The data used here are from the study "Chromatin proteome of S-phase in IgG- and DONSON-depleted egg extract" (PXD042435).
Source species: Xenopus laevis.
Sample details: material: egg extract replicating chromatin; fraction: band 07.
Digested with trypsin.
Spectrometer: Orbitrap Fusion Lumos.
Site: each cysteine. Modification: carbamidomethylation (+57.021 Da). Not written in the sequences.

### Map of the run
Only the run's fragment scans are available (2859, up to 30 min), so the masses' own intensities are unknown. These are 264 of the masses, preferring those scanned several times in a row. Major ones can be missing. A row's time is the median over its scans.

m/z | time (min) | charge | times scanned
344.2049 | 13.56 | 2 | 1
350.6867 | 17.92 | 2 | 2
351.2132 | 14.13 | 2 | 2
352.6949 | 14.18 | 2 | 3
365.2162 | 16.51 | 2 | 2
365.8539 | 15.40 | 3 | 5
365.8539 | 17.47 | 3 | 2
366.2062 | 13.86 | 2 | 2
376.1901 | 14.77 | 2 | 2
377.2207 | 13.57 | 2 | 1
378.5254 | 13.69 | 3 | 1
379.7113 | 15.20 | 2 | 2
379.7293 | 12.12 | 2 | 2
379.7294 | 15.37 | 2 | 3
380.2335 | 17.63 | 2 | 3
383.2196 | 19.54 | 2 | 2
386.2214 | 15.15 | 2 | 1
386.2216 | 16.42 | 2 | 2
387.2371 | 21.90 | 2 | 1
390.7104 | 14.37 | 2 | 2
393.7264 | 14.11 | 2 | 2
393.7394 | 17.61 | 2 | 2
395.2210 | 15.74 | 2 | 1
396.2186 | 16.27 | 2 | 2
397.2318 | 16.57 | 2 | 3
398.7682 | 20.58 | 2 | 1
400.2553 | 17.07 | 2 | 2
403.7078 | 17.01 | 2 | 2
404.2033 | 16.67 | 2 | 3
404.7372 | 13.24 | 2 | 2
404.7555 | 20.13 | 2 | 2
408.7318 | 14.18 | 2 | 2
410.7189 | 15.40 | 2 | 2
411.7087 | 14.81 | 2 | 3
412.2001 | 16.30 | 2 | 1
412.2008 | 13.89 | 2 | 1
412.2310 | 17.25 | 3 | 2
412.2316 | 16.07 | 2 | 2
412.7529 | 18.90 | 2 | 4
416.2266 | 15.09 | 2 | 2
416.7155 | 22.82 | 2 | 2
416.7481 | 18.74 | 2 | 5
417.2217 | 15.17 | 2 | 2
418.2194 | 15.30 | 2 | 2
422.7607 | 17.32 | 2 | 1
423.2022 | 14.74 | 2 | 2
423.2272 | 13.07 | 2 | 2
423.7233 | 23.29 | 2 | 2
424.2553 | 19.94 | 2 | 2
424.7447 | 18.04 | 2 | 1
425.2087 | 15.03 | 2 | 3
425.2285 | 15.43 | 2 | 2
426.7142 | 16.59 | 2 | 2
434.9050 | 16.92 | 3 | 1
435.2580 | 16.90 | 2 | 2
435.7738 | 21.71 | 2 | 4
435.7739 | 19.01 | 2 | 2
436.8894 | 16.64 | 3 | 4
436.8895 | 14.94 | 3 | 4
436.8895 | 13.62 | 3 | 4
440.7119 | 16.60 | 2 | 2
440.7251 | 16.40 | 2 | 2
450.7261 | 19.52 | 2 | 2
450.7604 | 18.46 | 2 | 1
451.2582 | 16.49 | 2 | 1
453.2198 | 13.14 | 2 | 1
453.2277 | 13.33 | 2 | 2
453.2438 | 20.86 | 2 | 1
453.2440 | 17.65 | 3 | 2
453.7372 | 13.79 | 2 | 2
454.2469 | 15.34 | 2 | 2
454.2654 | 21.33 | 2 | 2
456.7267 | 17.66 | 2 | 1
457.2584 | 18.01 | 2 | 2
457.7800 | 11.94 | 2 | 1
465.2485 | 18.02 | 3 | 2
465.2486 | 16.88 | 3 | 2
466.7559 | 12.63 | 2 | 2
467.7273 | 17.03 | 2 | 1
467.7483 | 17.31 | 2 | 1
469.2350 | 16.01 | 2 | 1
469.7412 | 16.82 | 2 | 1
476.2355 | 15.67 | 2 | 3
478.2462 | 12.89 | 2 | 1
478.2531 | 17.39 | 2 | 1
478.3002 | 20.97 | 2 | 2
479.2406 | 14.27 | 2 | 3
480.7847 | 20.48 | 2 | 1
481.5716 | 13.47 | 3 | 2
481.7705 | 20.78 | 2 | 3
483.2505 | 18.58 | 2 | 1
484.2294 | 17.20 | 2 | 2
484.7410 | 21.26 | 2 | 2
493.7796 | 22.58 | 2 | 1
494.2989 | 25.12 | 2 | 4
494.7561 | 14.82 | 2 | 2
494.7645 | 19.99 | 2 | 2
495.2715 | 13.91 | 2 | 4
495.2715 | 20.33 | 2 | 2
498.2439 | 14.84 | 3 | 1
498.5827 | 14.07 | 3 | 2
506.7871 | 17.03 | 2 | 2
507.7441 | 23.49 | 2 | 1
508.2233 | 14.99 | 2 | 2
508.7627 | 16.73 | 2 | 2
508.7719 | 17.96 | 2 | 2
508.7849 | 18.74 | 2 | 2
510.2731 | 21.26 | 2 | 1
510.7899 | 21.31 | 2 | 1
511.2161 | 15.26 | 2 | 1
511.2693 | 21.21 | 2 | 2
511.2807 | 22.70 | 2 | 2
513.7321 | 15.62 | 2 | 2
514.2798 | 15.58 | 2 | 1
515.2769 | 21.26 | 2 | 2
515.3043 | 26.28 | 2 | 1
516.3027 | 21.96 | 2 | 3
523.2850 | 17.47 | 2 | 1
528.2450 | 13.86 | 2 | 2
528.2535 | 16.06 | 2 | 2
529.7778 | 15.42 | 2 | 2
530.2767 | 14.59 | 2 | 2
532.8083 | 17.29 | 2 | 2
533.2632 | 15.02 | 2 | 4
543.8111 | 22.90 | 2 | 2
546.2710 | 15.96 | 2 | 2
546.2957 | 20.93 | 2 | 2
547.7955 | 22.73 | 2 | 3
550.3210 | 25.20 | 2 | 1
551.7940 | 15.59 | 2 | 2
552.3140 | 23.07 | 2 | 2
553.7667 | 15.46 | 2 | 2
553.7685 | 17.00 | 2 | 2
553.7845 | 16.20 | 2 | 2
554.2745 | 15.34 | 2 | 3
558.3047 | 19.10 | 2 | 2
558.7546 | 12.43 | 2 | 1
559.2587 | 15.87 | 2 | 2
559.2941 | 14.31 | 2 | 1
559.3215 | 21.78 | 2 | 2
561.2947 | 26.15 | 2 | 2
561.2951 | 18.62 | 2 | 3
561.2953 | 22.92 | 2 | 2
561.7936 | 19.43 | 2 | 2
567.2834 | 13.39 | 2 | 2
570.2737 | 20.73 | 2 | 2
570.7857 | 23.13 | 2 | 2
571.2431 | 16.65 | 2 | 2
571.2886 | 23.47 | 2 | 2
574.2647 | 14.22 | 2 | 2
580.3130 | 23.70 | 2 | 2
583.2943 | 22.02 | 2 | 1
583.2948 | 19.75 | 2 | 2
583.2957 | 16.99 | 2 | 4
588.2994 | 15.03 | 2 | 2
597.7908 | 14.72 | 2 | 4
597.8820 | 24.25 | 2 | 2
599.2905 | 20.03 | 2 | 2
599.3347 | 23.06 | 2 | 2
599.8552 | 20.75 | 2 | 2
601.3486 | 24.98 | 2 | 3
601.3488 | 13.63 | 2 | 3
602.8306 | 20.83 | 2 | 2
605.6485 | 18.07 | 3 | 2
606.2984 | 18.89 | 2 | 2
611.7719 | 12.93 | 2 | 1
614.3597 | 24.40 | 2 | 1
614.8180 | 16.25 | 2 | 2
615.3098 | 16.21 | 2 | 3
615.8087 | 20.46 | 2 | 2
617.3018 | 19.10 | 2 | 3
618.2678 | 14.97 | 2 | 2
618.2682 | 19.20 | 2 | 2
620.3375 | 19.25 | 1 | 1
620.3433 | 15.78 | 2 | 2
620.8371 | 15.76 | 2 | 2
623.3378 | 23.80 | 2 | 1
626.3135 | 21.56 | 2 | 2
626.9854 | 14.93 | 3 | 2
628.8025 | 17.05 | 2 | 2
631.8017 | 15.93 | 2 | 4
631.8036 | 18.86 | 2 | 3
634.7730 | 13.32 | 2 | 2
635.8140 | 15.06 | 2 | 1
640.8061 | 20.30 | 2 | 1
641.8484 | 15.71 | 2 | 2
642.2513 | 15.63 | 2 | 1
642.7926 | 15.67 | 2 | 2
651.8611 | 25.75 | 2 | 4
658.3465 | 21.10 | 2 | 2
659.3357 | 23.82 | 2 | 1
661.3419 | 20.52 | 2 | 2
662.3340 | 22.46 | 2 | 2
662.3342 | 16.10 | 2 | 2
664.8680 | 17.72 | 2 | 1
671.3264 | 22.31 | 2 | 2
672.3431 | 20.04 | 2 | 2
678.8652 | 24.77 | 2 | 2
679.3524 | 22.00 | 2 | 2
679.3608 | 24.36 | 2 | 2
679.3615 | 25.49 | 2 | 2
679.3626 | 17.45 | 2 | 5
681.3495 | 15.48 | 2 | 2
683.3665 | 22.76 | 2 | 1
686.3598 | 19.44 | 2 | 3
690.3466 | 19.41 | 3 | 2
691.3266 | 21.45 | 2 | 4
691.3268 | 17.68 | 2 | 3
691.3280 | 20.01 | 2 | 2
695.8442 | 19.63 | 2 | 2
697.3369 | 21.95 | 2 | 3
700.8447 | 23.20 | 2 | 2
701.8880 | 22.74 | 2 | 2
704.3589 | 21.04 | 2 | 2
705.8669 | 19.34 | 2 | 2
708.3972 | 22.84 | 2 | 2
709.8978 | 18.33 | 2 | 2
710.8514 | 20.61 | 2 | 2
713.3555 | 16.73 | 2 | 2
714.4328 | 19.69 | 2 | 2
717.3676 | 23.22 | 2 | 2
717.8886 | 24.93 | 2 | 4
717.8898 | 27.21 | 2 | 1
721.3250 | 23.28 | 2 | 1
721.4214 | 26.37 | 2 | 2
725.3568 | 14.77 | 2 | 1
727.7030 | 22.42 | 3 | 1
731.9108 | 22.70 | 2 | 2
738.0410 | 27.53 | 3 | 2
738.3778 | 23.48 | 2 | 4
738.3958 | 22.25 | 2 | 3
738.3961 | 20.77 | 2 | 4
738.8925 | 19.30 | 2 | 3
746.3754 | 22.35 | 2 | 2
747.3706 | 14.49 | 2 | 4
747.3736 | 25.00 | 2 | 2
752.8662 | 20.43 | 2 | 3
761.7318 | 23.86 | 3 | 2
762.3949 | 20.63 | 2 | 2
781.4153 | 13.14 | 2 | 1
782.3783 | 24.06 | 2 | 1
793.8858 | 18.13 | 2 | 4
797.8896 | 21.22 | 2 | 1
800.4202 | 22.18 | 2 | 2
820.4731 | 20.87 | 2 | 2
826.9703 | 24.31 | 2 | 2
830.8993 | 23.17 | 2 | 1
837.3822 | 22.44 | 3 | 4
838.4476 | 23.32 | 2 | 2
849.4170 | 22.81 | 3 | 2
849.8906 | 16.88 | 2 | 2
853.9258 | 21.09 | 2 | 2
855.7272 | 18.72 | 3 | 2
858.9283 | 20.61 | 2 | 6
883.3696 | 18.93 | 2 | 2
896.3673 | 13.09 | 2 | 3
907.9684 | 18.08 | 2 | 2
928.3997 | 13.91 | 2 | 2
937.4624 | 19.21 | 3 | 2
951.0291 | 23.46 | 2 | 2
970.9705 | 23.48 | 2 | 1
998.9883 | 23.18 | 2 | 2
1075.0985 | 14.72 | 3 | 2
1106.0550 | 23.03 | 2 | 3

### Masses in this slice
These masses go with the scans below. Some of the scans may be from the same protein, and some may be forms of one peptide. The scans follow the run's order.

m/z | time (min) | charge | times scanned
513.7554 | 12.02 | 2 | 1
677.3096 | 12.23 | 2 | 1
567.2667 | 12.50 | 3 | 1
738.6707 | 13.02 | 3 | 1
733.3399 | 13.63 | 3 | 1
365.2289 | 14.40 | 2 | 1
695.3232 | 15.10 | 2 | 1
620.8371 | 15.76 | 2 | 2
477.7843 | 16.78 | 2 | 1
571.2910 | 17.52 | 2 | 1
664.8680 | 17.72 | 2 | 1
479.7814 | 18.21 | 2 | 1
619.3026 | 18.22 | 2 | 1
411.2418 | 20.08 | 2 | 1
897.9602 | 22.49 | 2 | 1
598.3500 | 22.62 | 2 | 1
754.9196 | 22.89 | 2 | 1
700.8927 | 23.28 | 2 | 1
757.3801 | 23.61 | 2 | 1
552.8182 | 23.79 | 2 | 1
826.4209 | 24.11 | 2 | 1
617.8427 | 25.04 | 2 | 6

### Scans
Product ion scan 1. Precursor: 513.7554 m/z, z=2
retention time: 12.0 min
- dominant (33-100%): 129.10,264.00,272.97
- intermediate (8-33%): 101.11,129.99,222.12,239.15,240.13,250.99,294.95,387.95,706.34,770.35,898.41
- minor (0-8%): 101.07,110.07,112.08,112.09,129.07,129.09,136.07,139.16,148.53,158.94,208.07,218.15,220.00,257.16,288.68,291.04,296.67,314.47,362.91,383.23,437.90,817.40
Candidates, best first:
- KQYEGVM(ox)R, probability 65%
Peak labels: 101.07 is imm(Q), 101.11 is a1+, 112.09 is imm(R-NH3), 136.07 is imm(Y), 239.15 is b2-H2O+, 240.13 is b2-NH3+, 257.16 is b2+, 770.35 is y6+, 898.41 is y7+

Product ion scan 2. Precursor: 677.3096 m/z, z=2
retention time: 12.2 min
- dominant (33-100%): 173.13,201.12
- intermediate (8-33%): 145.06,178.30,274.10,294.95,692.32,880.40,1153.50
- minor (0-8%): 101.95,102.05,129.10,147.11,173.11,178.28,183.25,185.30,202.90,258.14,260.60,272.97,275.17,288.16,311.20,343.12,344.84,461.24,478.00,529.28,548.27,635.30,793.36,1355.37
Candidates, best first:
- SLSGESTGSSGEQK, probability 99%
Peak labels: 102.05 is imm(E), 129.10 is y1-H2O+, 145.06 is int. SG, 147.11 is y1+, 173.13 is a2+, 201.12 is b2+, 258.14 is y2-NH3+, 274.10 is int. SGE, 275.17 is y2+, 288.16 is b3+, 461.24 is y4+, 548.27 is y5+, 635.30 is y6+, 692.32 is y7+, 793.36 is y8+, 880.40 is y9+, 1153.50 is y12+

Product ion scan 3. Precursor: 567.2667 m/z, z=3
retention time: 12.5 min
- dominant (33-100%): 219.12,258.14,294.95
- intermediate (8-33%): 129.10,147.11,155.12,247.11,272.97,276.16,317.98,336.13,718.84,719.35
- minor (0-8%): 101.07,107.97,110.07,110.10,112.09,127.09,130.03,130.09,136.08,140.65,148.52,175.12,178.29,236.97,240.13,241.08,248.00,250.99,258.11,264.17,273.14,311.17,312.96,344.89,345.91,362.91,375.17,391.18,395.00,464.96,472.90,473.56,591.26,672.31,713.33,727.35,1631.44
Candidates, best first:
- M(ox)VQEADKYKAEDEK, probability 99%
Peak labels: 101.07 is imm(Q), 129.10 is y1-H2O+, 130.09 is y1-NH3+, 136.08 is imm(Y), 147.11 is y1+, 219.12 is a2+, 247.11 is b2+, 258.14 is y2-H2O+, 276.16 is y2+, 311.17 is b3-CH4SO+, 375.17 is b3+, 391.18 is y3+, 591.26 is y5+, 718.84 is y12-NH3++, 727.35 is y12++

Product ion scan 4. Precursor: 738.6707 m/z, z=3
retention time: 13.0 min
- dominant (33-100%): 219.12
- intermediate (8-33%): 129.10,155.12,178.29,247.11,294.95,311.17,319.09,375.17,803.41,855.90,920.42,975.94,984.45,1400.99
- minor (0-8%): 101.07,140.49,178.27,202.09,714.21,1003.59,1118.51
Candidates, best first:
- M(ox)VQEAETYKAEDEQQRDK, probability 90%
Peak labels: 101.07 is imm(Q), 129.10 is y1-H2O+, 219.12 is a2+, 247.11 is b2+, 311.17 is b3-CH4SO+, 375.17 is b3+, 803.41 is y6+, 855.90 is y14++, 920.42 is y15++, 975.94 is y16-NH3++, 984.45 is y16++, 1118.51 is y9+

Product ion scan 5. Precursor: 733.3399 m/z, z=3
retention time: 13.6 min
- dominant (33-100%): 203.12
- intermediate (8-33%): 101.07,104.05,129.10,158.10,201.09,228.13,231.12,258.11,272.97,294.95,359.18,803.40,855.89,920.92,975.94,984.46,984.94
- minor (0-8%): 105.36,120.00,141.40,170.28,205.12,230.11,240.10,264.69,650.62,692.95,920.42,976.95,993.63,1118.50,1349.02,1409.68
Compared with scan 4, the neutral mass is about 15.99 Da lighter. The peaks in common include scan 4's y6+, y9+, y14++, y15++ and y16++. Moved by the same mass: scan 4's b2+ to 231.12, b3+ to 359.18.
Candidates, best first:
- MVQEAETYKAEDEQQRDK, probability 90%
Peak labels: 101.07 is imm(Q), 104.05 is imm(M), 129.10 is y1-H2O+, 201.09 is int. EA, 203.12 is a2+, 228.13 is int. VQ, 230.11 is int. QE-CO, 231.12 is b2+, 240.10 is int. QE-H2O, 258.11 is int. QE, 359.18 is b3+, 803.40 is y6+, 855.89 is y14++, 920.42 is y15++, 920.92 is y15++ isotope, 975.94 is y16-NH3++, 984.46 is y16++, 1118.50 is y9+, 1409.68 is y11+

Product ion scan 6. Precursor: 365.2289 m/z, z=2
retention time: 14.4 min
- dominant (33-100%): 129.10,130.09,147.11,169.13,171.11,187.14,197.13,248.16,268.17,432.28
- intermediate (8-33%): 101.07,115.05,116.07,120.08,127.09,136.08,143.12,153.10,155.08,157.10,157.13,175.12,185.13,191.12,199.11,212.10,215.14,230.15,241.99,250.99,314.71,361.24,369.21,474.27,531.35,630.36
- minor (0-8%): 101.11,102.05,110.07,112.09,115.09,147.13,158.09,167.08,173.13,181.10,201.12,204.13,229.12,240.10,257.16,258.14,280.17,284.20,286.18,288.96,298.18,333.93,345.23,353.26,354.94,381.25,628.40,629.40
Candidates, best first:
- TPVAITK, probability 95%
Peak labels: 101.11 is imm(K), 129.10 is y1-H2O+, 130.09 is y1-NH3+, 147.11 is y1+, 171.11 is a2+, 181.10 is b2-H2O+, 199.11 is b2+, 230.15 is y2-H2O+, 248.16 is y2+, 268.17 is int. PVA, 280.17 is b3-H2O+, 284.20 is int. VAI, 286.18 is int. AIT, 298.18 is b3+, 314.71 is y6++, 361.24 is y3+, 369.21 is b4+, 381.25 is int. PVAI, 432.28 is y4+, 531.35 is y5+, 628.40 is y6+

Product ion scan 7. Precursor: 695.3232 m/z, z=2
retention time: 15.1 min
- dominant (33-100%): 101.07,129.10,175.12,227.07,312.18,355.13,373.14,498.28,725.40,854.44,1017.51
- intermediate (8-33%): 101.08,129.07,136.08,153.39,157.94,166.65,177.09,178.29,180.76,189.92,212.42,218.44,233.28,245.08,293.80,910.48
Candidates, best first:
- EDQYENISVHR, probability 99%
Peak labels: 101.07 is imm(Q), 136.08 is imm(Y), 175.12 is y1+, 227.07 is b2-H2O+, 245.08 is b2+, 312.18 is y2+, 355.13 is b3-H2O+, 373.14 is b3+, 498.28 is y4+, 725.40 is y6+, 854.44 is y7+, 1017.51 is y8+

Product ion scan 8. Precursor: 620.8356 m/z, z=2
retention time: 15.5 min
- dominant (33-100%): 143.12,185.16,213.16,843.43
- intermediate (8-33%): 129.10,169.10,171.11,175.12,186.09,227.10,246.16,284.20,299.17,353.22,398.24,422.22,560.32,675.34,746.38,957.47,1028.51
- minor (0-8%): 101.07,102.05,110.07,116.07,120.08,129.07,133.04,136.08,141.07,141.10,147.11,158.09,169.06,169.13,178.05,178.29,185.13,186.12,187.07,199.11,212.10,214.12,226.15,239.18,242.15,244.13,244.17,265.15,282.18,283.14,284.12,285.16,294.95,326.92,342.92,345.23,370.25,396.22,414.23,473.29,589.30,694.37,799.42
Candidates, best first:
- VLANPAN(deam)SQVAR, probability 99%
Peak labels: 101.07 is imm(Q), 141.10 is int. PA-CO, 143.12 is int. VA-CO, 158.09 is y1-NH3+, 169.10 is int. PA, 171.11 is int. VA, 175.12 is y1+, 185.13 is int. LA, 185.16 is a2+, 186.09 is int. AN, 187.07 is int. AN(deam), 212.10 is int. NP, 213.16 is b2+, 246.16 is y2+, 283.14 is int. ANP, 284.12 is int. PAN(deam), 284.20 is b3+, 299.17 is int. LAN, 345.23 is y3+, 370.25 is a4+, 396.22 is int. LANP, 398.24 is b4+, 422.22 is y8++, 473.29 is y4+, 560.32 is y5+, 675.34 is y6+, 746.38 is y7+, 843.43 is y8+, 957.47 is y9+, 1028.51 is y10+

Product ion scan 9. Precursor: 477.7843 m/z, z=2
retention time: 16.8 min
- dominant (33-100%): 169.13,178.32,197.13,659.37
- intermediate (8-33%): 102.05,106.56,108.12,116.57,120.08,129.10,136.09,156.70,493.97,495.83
Candidates, best first:
- VPVPLNSTK, probability 90%
Peak labels: 129.10 is y1-H2O+, 169.13 is a2+, 197.13 is b2+, 659.37 is y6+

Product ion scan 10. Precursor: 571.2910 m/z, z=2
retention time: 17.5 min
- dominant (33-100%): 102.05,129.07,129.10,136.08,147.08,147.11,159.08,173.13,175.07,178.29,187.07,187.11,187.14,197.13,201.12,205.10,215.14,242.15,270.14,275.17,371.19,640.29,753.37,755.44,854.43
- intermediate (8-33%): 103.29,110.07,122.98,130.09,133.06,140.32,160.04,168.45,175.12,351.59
Candidates, best first:
- SSLTLSDYQK, probability 99%
Peak labels: 129.10 is y1-H2O+, 130.09 is y1-NH3+, 136.08 is imm(Y), 147.08 is a2+, 147.11 is y1+, 175.07 is b2+, 270.14 is b3-H2O+, 275.17 is y2+, 371.19 is b4-H2O+, 640.29 is y5+, 753.37 is y6+, 854.43 is y7+

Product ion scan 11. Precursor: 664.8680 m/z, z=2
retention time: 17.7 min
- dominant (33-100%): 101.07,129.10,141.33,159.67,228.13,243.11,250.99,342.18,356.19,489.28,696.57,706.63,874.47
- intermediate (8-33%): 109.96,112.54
Candidates, best first:
- INQVSQAVLSNR, probability 90%
Peak labels: 101.07 is imm(Q), 228.13 is b2+, 243.11 is int. NQ, 342.18 is int. NQV, 356.19 is b3+, 489.28 is y4+, 874.47 is y8+

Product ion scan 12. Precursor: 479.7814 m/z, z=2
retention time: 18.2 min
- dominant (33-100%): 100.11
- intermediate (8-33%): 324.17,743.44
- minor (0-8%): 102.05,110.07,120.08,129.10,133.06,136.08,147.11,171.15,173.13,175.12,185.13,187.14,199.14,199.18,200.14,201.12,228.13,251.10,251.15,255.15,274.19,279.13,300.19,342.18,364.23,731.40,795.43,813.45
Candidates, best first: no reliable match

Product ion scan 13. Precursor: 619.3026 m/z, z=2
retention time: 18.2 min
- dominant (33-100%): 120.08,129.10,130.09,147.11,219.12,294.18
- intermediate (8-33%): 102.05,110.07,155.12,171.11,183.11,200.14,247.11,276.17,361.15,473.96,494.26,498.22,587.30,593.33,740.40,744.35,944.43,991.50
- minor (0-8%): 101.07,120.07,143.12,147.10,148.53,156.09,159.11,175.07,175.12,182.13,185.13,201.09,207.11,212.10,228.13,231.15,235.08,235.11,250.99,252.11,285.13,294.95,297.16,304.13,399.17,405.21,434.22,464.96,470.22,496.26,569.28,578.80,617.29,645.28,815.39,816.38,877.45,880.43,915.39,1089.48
Candidates, best first:
- M(ox)VNHFVAEFK, probability 99%
Peak labels: 102.05 is imm(E), 110.07 is imm(H), 120.08 is imm(F), 129.10 is y1-H2O+, 130.09 is y1-NH3+, 143.12 is int. VA-CO, 147.11 is y1+, 171.11 is int. VA, 183.11 is b2-CH4SO+, 201.09 is int. AE, 219.12 is a2+, 247.11 is b2+, 252.11 is int. NH, 276.17 is y2-H2O+, 285.13 is int. HF, 294.18 is y2+, 297.16 is b3-CH4SO+, 361.15 is b3+, 399.17 is int. NHF, 405.21 is y3-H2O+, 434.22 is b4-CH4SO+, 470.22 is a4+, 494.26 is y4+, 496.26 is y8++, 498.22 is b4+, 587.30 is parent-CH4SO++, 593.33 is y5+, 617.29 is a5+, 645.28 is b5+, 740.40 is y6+, 744.35 is b6+, 815.39 is b7+, 877.45 is y7+, 880.43 is b8-CH4SO+, 944.43 is b8+, 991.50 is y8+

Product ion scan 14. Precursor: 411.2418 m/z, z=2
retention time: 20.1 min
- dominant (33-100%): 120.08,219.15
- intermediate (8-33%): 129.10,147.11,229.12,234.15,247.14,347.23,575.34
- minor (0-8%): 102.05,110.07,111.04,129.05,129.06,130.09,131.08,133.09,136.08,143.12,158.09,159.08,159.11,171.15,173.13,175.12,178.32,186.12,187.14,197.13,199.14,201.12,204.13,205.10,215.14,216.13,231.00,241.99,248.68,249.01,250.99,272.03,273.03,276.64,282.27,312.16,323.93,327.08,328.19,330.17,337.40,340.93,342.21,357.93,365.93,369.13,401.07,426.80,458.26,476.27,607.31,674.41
Candidates, best first:
- FVVELSK, probability 99%
Peak labels: 102.05 is imm(E), 120.08 is imm(F), 129.10 is y1-H2O+, 130.09 is y1-NH3+, 147.11 is y1+, 171.15 is int. VV-CO, 173.13 is int. LS-CO, 199.14 is int. VV, 201.12 is int. LS, 216.13 is y2-H2O+, 219.15 is a2+, 229.12 is int. VE, 234.15 is y2+, 247.14 is b2+, 312.16 is int. ELS-H2O, 328.19 is int. VVE, 330.17 is int. ELS, 342.21 is int. VEL, 347.23 is y3+, 458.26 is y4-H2O+, 476.27 is y4+, 575.34 is y5+, 674.41 is y6+

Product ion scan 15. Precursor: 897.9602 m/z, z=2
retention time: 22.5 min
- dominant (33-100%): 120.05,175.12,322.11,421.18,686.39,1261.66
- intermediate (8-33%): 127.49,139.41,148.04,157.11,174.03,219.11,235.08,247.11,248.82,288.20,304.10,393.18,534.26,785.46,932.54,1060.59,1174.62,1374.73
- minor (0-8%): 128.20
Candidates, best first:
- SSM(ox)VLSNQFVGNQVIR, probability 99%
Peak labels: 157.11 is y1-H2O+, 175.12 is y1+, 219.11 is int. M(ox)V-CO, 235.08 is int. SM(ox), 247.11 is int. M(ox)V, 288.20 is y2+, 304.10 is b3-H2O+, 322.11 is b3+, 393.18 is a4+, 421.18 is b4+, 534.26 is b5+, 686.39 is y6+, 785.46 is y7+, 932.54 is y8+, 1060.59 is y9+, 1174.62 is y10+, 1261.66 is y11+, 1374.73 is y12+

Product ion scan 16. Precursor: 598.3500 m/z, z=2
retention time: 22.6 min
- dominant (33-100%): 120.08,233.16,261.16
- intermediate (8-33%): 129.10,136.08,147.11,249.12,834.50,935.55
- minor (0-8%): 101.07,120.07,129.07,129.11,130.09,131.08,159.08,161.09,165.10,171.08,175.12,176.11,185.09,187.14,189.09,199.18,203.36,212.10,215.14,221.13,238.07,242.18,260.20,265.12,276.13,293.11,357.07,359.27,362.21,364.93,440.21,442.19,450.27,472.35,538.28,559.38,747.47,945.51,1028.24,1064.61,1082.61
Candidates, best first:
- IFTSSTSLVLK, probability 99%
Peak labels: 120.08 is imm(F), 129.10 is y1-H2O+, 130.09 is y1-NH3+, 147.11 is y1+, 161.09 is int. TS-CO, 171.08 is int. TS-H2O, 189.09 is int. TS, 221.13 is int. FT-CO, 233.16 is a2+, 242.18 is y2-H2O+, 249.12 is int. FT, 260.20 is y2+, 261.16 is b2+, 359.27 is y3+, 362.21 is b3+, 472.35 is y4+, 559.38 is y5+, 747.47 is y7+, 834.50 is y8+, 935.55 is y9+, 1064.61 is y10-H2O+, 1082.61 is y10+

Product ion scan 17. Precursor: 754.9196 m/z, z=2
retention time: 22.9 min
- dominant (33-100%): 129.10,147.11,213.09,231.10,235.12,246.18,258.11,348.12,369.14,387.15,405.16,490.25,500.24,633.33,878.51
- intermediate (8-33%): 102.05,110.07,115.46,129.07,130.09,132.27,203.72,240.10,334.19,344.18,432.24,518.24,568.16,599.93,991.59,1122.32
Candidates, best first:
- SSTEILPHVLADVK, probability 90%
Peak labels: 102.05 is imm(E), 110.07 is imm(H), 129.10 is y1-H2O+, 130.09 is y1-NH3+, 147.11 is y1+, 213.09 is int. TE-H2O, 231.10 is int. TE, 235.12 is int. PH, 246.18 is y2+, 258.11 is b3-H2O+, 334.19 is int. PHV, 344.18 is y3-NH3+, 387.15 is b4-H2O+, 405.16 is b4+, 432.24 is y4+, 490.25 is a5+, 500.24 is b5-H2O+, 518.24 is b5+, 633.33 is int. PHVLAD, 878.51 is y8+, 991.59 is y9+

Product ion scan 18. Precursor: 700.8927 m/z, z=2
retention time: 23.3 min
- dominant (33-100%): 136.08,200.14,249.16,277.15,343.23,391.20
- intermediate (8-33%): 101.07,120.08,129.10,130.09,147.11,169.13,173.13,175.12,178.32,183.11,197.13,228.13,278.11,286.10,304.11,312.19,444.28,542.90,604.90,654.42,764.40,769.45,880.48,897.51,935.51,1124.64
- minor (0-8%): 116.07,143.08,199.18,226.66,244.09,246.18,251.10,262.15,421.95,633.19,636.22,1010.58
Candidates, best first:
- LYNLQDPLTPVK, probability 99%
Peak labels: 101.07 is imm(Q), 129.10 is y1-H2O+, 130.09 is y1-NH3+, 136.08 is imm(Y), 147.11 is y1+, 169.13 is int. PV-CO, 197.13 is int. PV, 200.14 is int. NL-CO, 228.13 is int. NL, 244.09 is int. QD, 246.18 is y2+, 249.16 is a2+, 277.15 is b2+, 278.11 is int. YN, 312.19 is int. PLT, 343.23 is y3+, 391.20 is b3+, 444.28 is y4+, 654.42 is y6+, 769.45 is y7+, 880.48 is y8-NH3+, 897.51 is y8+, 1010.58 is y9+, 1124.64 is y10+

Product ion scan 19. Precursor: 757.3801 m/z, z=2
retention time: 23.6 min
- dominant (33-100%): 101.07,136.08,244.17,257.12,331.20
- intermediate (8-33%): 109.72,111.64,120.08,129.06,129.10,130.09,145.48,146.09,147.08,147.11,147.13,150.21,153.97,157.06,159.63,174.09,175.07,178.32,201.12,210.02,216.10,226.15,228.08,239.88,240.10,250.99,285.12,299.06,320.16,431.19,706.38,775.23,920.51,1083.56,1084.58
Candidates, best first:
- SSQQYTLDFLSPK, probability 99%
Peak labels: 101.07 is imm(Q), 120.08 is imm(F), 129.10 is y1-H2O+, 130.09 is y1-NH3+, 136.08 is imm(Y), 147.08 is a2+, 147.11 is y1+, 157.06 is b2-H2O+, 175.07 is b2+, 216.10 is int. SQ, 226.15 is y2-H2O+, 244.17 is y2+, 257.12 is int. QQ, 285.12 is b3-H2O+, 331.20 is y3+, 431.19 is b4+, 706.38 is y6+, 920.51 is y8+, 1083.56 is y9+

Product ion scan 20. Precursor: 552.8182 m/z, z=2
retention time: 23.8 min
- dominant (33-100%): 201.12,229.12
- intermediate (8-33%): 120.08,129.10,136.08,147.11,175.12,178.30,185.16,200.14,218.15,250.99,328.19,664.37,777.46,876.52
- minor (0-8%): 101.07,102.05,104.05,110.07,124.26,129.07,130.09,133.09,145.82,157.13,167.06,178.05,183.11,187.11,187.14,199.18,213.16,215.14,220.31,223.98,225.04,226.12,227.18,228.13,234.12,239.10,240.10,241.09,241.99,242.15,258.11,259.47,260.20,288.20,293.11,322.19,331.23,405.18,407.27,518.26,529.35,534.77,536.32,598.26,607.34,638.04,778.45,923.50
Candidates, best first:
- VEVLGAEFLK, probability 99%
Peak labels: 101.07 is int. GA-CO, 102.05 is imm(E), 120.08 is imm(F), 129.07 is int. GA, 129.10 is y1-H2O+, 130.09 is y1-NH3+, 147.11 is y1+, 185.16 is int. VL-CO, 201.12 is a2+, 213.16 is int. VL, 229.12 is b2+, 240.10 is int. GAE-H2O, 242.15 is int. LGA, 258.11 is int. GAE, 260.20 is y2+, 328.19 is b3+, 407.27 is y3+, 536.32 is y4+, 607.34 is y5+, 664.37 is y6+, 777.46 is y7+, 876.52 is y8+

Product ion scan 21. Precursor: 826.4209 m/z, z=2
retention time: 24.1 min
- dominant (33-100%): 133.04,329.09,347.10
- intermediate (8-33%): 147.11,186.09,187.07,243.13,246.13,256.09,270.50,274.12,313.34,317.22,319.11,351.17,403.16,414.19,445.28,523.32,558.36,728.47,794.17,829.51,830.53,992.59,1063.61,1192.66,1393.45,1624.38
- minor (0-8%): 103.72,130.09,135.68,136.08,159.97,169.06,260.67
Candidates, best first:
- EGCIEAYTGIIQGLK, probability 50%
- EGCLEAYTGIIQGLK, probability 50%
The sequence fits with Ile and with Leu.
Peak labels (first sequence): 130.09 is y1-NH3+, 133.04 is imm(C(cam)), 136.08 is imm(Y), 147.11 is y1+, 169.06 is b2-H2O+, 186.09 is int. QG, 187.07 is b2+, 243.13 is int. IE, 246.13 is int. CI-CO, 274.12 is int. CI, 317.22 is y3+, 319.11 is a3+, 329.09 is b3-H2O+, 347.10 is b3+, 403.16 is int. CIE, 445.28 is y4+, 558.36 is y5+, 728.47 is y7+, 829.51 is y8+, 992.59 is y9+, 1063.61 is y10+, 1192.66 is y11+

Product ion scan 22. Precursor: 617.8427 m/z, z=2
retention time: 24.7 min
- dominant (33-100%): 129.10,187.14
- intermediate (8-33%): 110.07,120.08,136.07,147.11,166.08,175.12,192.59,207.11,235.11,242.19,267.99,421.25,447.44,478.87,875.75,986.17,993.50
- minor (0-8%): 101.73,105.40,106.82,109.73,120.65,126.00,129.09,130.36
Candidates, best first: unassigned

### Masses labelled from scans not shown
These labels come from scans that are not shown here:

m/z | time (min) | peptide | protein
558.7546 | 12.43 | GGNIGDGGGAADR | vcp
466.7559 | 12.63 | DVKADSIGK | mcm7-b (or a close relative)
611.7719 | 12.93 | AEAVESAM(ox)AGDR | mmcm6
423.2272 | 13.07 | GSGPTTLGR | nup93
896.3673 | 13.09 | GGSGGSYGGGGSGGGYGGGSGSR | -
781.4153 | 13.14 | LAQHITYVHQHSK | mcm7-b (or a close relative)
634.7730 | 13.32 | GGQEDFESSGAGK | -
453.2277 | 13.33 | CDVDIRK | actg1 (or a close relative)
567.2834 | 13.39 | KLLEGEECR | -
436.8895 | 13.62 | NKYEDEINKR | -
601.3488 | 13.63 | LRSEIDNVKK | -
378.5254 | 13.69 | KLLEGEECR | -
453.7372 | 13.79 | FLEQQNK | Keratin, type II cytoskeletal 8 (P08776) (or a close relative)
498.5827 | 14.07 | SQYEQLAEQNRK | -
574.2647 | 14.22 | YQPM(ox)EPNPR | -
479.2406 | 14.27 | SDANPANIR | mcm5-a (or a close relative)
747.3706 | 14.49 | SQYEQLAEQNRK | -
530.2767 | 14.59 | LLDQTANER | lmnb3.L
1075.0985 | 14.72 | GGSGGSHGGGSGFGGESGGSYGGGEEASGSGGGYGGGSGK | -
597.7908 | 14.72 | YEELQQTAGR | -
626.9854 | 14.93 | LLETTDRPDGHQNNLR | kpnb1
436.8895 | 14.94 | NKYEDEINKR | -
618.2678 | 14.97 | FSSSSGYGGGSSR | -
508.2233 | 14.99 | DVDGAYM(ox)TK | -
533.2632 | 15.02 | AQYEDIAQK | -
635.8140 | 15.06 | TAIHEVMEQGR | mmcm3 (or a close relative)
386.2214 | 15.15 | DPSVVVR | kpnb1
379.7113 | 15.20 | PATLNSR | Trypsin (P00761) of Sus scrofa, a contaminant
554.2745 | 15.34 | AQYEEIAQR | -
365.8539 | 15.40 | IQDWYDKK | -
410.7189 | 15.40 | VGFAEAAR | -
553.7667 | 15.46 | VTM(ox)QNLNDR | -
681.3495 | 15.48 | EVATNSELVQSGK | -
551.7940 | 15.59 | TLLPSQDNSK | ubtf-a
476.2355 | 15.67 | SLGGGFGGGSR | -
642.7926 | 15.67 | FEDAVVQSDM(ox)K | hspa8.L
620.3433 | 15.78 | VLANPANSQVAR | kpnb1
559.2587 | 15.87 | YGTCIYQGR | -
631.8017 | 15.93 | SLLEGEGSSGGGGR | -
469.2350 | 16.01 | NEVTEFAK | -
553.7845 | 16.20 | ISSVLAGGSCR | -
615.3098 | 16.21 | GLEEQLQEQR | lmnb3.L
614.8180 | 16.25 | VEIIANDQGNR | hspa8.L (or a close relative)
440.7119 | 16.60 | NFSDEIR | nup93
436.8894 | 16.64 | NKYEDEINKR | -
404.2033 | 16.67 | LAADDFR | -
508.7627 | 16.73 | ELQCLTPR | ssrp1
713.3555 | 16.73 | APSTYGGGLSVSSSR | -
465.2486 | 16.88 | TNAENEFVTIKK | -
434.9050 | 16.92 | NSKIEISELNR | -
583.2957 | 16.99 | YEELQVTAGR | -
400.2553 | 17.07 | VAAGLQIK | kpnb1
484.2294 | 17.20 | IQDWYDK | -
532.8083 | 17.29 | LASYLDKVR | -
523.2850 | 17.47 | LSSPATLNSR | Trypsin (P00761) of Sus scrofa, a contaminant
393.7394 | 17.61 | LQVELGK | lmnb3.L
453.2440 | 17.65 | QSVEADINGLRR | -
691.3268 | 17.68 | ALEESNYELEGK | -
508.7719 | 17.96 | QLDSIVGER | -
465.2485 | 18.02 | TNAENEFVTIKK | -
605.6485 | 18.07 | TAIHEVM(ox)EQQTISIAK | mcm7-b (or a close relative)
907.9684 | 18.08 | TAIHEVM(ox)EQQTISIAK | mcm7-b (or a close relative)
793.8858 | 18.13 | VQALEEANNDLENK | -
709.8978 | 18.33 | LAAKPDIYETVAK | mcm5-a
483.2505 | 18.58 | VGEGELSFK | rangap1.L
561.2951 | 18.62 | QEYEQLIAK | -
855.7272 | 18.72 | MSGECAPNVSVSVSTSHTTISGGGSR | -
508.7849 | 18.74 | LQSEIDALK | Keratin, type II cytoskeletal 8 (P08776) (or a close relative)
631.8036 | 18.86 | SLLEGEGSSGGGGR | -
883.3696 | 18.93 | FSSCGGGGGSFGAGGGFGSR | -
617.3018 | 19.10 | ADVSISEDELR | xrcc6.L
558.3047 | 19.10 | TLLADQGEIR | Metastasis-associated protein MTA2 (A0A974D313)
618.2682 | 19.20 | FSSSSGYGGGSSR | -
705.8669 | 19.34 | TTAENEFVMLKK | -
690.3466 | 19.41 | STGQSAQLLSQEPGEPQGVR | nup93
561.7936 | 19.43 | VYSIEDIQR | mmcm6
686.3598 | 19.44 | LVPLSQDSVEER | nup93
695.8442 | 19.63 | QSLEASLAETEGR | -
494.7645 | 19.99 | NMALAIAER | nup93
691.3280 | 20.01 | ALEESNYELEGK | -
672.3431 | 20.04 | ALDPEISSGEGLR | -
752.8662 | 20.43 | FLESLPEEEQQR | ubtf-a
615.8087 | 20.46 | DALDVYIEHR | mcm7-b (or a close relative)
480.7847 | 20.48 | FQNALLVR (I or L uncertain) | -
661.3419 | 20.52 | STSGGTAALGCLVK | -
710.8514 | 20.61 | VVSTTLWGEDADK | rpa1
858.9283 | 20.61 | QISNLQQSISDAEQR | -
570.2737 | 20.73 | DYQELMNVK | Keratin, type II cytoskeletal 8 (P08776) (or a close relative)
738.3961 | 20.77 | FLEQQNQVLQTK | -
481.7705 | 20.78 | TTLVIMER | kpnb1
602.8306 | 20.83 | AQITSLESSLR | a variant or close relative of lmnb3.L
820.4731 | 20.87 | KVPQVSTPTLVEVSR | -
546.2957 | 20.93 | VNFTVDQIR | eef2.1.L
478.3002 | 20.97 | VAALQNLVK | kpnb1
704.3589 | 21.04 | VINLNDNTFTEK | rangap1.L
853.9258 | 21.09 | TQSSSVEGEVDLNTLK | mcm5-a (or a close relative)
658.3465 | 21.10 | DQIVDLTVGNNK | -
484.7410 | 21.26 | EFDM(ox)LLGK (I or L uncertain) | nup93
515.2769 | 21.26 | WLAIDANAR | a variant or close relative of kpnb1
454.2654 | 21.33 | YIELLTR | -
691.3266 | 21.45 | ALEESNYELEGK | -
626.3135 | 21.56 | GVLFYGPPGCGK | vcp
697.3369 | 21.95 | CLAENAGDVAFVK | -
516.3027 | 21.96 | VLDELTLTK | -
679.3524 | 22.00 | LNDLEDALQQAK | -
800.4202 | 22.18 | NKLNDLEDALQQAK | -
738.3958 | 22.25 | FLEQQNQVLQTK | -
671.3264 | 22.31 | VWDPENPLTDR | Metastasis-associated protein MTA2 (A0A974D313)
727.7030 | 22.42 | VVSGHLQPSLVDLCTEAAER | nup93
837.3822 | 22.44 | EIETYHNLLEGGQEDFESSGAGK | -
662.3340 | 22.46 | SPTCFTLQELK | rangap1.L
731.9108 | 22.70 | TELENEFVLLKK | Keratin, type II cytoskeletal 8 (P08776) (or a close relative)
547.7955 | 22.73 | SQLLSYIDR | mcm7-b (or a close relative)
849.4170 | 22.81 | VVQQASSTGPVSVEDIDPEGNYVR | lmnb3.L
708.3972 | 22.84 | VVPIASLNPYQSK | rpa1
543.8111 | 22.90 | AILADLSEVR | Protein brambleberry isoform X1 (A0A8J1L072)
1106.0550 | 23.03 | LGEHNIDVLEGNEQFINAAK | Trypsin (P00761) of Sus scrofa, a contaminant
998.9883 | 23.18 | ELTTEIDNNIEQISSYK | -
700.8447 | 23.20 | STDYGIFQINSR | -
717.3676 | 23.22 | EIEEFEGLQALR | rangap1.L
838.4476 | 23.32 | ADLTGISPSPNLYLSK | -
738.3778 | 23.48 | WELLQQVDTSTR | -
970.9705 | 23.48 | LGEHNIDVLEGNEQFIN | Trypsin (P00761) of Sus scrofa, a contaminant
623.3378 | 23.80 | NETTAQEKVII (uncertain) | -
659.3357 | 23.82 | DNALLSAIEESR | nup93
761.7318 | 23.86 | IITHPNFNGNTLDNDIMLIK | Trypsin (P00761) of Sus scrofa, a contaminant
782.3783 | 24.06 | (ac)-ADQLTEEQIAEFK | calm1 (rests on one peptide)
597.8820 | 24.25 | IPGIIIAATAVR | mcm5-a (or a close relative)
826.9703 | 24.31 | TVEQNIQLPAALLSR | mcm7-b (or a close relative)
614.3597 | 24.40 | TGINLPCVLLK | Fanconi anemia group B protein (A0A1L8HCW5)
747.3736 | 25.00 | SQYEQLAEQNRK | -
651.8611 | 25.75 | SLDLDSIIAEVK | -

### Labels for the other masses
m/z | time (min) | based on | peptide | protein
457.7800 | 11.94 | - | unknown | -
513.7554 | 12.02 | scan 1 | KQYEGVM(ox)R (uncertain) | ubtf-b, if the peptide is right
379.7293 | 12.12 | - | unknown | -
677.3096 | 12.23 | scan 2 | SLSGESTGSSGEQK | nup88.S
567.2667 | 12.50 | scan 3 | M(ox)VQEADKYKAEDEK | a variant or close relative of hspa8.L
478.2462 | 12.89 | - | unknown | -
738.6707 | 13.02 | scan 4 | M(ox)VQEAETYKAEDEQQRDK | hspa8.L
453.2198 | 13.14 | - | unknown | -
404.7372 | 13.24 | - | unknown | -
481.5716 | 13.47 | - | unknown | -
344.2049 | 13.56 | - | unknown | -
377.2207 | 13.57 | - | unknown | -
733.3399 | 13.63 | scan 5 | MVQEAETYKAEDEQQRDK | hspa8.L
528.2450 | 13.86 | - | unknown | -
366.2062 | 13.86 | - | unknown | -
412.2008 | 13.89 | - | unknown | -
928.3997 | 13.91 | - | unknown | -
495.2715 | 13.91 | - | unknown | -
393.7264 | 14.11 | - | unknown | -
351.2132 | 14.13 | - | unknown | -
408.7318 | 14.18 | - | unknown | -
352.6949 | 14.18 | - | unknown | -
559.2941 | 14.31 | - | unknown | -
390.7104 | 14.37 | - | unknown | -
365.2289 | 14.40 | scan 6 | TPVAITK | gsn
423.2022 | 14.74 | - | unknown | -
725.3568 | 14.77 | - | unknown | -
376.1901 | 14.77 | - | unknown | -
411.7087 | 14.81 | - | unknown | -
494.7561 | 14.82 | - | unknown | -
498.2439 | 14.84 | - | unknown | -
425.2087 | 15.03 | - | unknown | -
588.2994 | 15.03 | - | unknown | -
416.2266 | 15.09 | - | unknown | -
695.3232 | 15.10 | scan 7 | EDQYENISVHR | xrcc5.L
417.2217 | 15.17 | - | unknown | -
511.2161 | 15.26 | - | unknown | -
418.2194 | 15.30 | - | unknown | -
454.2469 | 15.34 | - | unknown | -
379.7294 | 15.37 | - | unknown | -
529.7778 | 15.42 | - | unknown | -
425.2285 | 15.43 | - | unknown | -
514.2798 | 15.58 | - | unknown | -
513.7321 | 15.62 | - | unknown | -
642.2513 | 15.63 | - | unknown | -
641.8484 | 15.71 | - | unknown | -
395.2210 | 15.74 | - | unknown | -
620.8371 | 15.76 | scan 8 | VLANPAN(deam)SQVAR | kpnb1
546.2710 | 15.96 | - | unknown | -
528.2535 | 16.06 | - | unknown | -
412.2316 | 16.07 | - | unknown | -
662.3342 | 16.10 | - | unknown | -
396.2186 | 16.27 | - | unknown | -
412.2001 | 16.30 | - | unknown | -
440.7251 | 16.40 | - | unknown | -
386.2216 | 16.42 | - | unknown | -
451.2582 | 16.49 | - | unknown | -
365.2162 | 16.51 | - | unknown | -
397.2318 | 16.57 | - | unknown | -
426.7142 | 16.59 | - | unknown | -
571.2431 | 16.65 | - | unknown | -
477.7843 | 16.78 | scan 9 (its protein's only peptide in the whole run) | VPVPLNSTK | zhx2.S (rests on one peptide)
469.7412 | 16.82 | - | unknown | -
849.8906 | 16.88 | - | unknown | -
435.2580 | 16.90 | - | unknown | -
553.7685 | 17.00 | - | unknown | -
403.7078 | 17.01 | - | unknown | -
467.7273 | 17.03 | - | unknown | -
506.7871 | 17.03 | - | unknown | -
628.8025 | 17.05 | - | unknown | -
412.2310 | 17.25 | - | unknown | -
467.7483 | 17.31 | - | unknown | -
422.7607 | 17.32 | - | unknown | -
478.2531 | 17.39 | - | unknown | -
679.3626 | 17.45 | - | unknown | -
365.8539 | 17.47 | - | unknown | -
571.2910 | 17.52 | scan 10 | SSLTLSDYQK | nup88.S
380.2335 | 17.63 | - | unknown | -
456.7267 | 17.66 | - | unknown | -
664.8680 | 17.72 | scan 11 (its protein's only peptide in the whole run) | INQVSQAVLSNR | faap100.L (rests on one peptide)
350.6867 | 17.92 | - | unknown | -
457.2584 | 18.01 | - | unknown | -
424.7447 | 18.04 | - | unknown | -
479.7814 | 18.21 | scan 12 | unknown | -
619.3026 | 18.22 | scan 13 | M(ox)VNHFVAEFK | hspa8.L
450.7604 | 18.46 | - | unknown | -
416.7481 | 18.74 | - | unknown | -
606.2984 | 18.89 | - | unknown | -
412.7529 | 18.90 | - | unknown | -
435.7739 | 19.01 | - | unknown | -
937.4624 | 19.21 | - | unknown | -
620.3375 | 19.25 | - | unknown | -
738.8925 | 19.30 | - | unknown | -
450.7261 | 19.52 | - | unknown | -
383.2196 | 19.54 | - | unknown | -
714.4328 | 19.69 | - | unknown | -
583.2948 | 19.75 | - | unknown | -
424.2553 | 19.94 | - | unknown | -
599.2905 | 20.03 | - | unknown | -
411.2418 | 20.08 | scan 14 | FVVELSK | kpnb1
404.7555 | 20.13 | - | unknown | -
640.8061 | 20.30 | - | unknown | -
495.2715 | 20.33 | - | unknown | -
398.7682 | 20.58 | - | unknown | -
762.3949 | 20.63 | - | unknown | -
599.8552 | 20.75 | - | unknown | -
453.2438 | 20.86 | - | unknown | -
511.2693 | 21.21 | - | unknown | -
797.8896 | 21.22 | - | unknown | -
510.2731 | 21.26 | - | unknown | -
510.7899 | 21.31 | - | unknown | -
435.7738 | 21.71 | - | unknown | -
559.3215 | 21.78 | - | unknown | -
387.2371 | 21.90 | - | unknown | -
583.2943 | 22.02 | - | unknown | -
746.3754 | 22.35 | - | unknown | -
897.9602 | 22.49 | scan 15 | SSM(ox)VLSNQFVGNQVIR | xrcc5.L
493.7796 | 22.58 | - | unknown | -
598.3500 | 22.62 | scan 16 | IFTSSTSLVLK | nup88.S
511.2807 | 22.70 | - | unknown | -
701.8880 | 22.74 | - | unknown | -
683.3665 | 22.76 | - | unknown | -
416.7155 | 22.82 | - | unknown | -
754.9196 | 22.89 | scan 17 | SSTEILPHVLADVK | nup88.S
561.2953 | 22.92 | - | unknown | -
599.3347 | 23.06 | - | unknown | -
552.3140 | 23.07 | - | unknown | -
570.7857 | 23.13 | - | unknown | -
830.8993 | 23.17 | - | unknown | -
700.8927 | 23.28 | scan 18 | LYNLQDPLTPVK | nup88.S
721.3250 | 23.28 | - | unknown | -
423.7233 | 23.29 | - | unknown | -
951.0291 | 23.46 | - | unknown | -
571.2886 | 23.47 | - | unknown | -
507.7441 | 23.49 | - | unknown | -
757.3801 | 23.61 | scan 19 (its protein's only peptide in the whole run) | SSQQYTLDFLSPK | zbtb16.S (rests on one peptide)
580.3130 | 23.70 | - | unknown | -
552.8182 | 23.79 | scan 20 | VEVLGAEFLK | kpnb1
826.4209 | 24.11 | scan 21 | EGCIEAYTGIIQGLK (I or L uncertain) | kpnb1
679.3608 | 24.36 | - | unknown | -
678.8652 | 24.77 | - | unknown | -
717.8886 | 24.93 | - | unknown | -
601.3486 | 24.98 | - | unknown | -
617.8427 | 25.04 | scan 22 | unknown | -
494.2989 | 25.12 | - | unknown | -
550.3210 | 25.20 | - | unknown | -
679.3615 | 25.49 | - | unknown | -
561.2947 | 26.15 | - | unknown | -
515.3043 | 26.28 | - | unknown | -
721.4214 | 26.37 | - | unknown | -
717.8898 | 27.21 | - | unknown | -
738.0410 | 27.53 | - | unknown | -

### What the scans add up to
- Scans 2, 10, 16, 17 and 18: 5 peptides of Nucleoporin 88kDa S homeolog (nup88.S, Q6DDV7). These scans cover residues 72-85, 149-159, 184-195, 498-511 and 687-696 of its 726 residues.
- Scans 3, 4, 5 and 13: 3 peptides of Heat shock 70 kDa protein (hspa8.L, Q7ZTK6) or of its close relatives.
- Scans 7 and 15: 2 peptides of X-ray repair cross-complementing protein 5 (xrcc5.L, Q6DDS9). These scans cover residues 70-80 and 347-362 of its 726 residues.
- Scans 8, 14, 20 and 21: 4 peptides of Importin subunit beta (kpnb1, P52297). These scans cover residues 36-54, 636-645 and 763-777 of its 876 residues.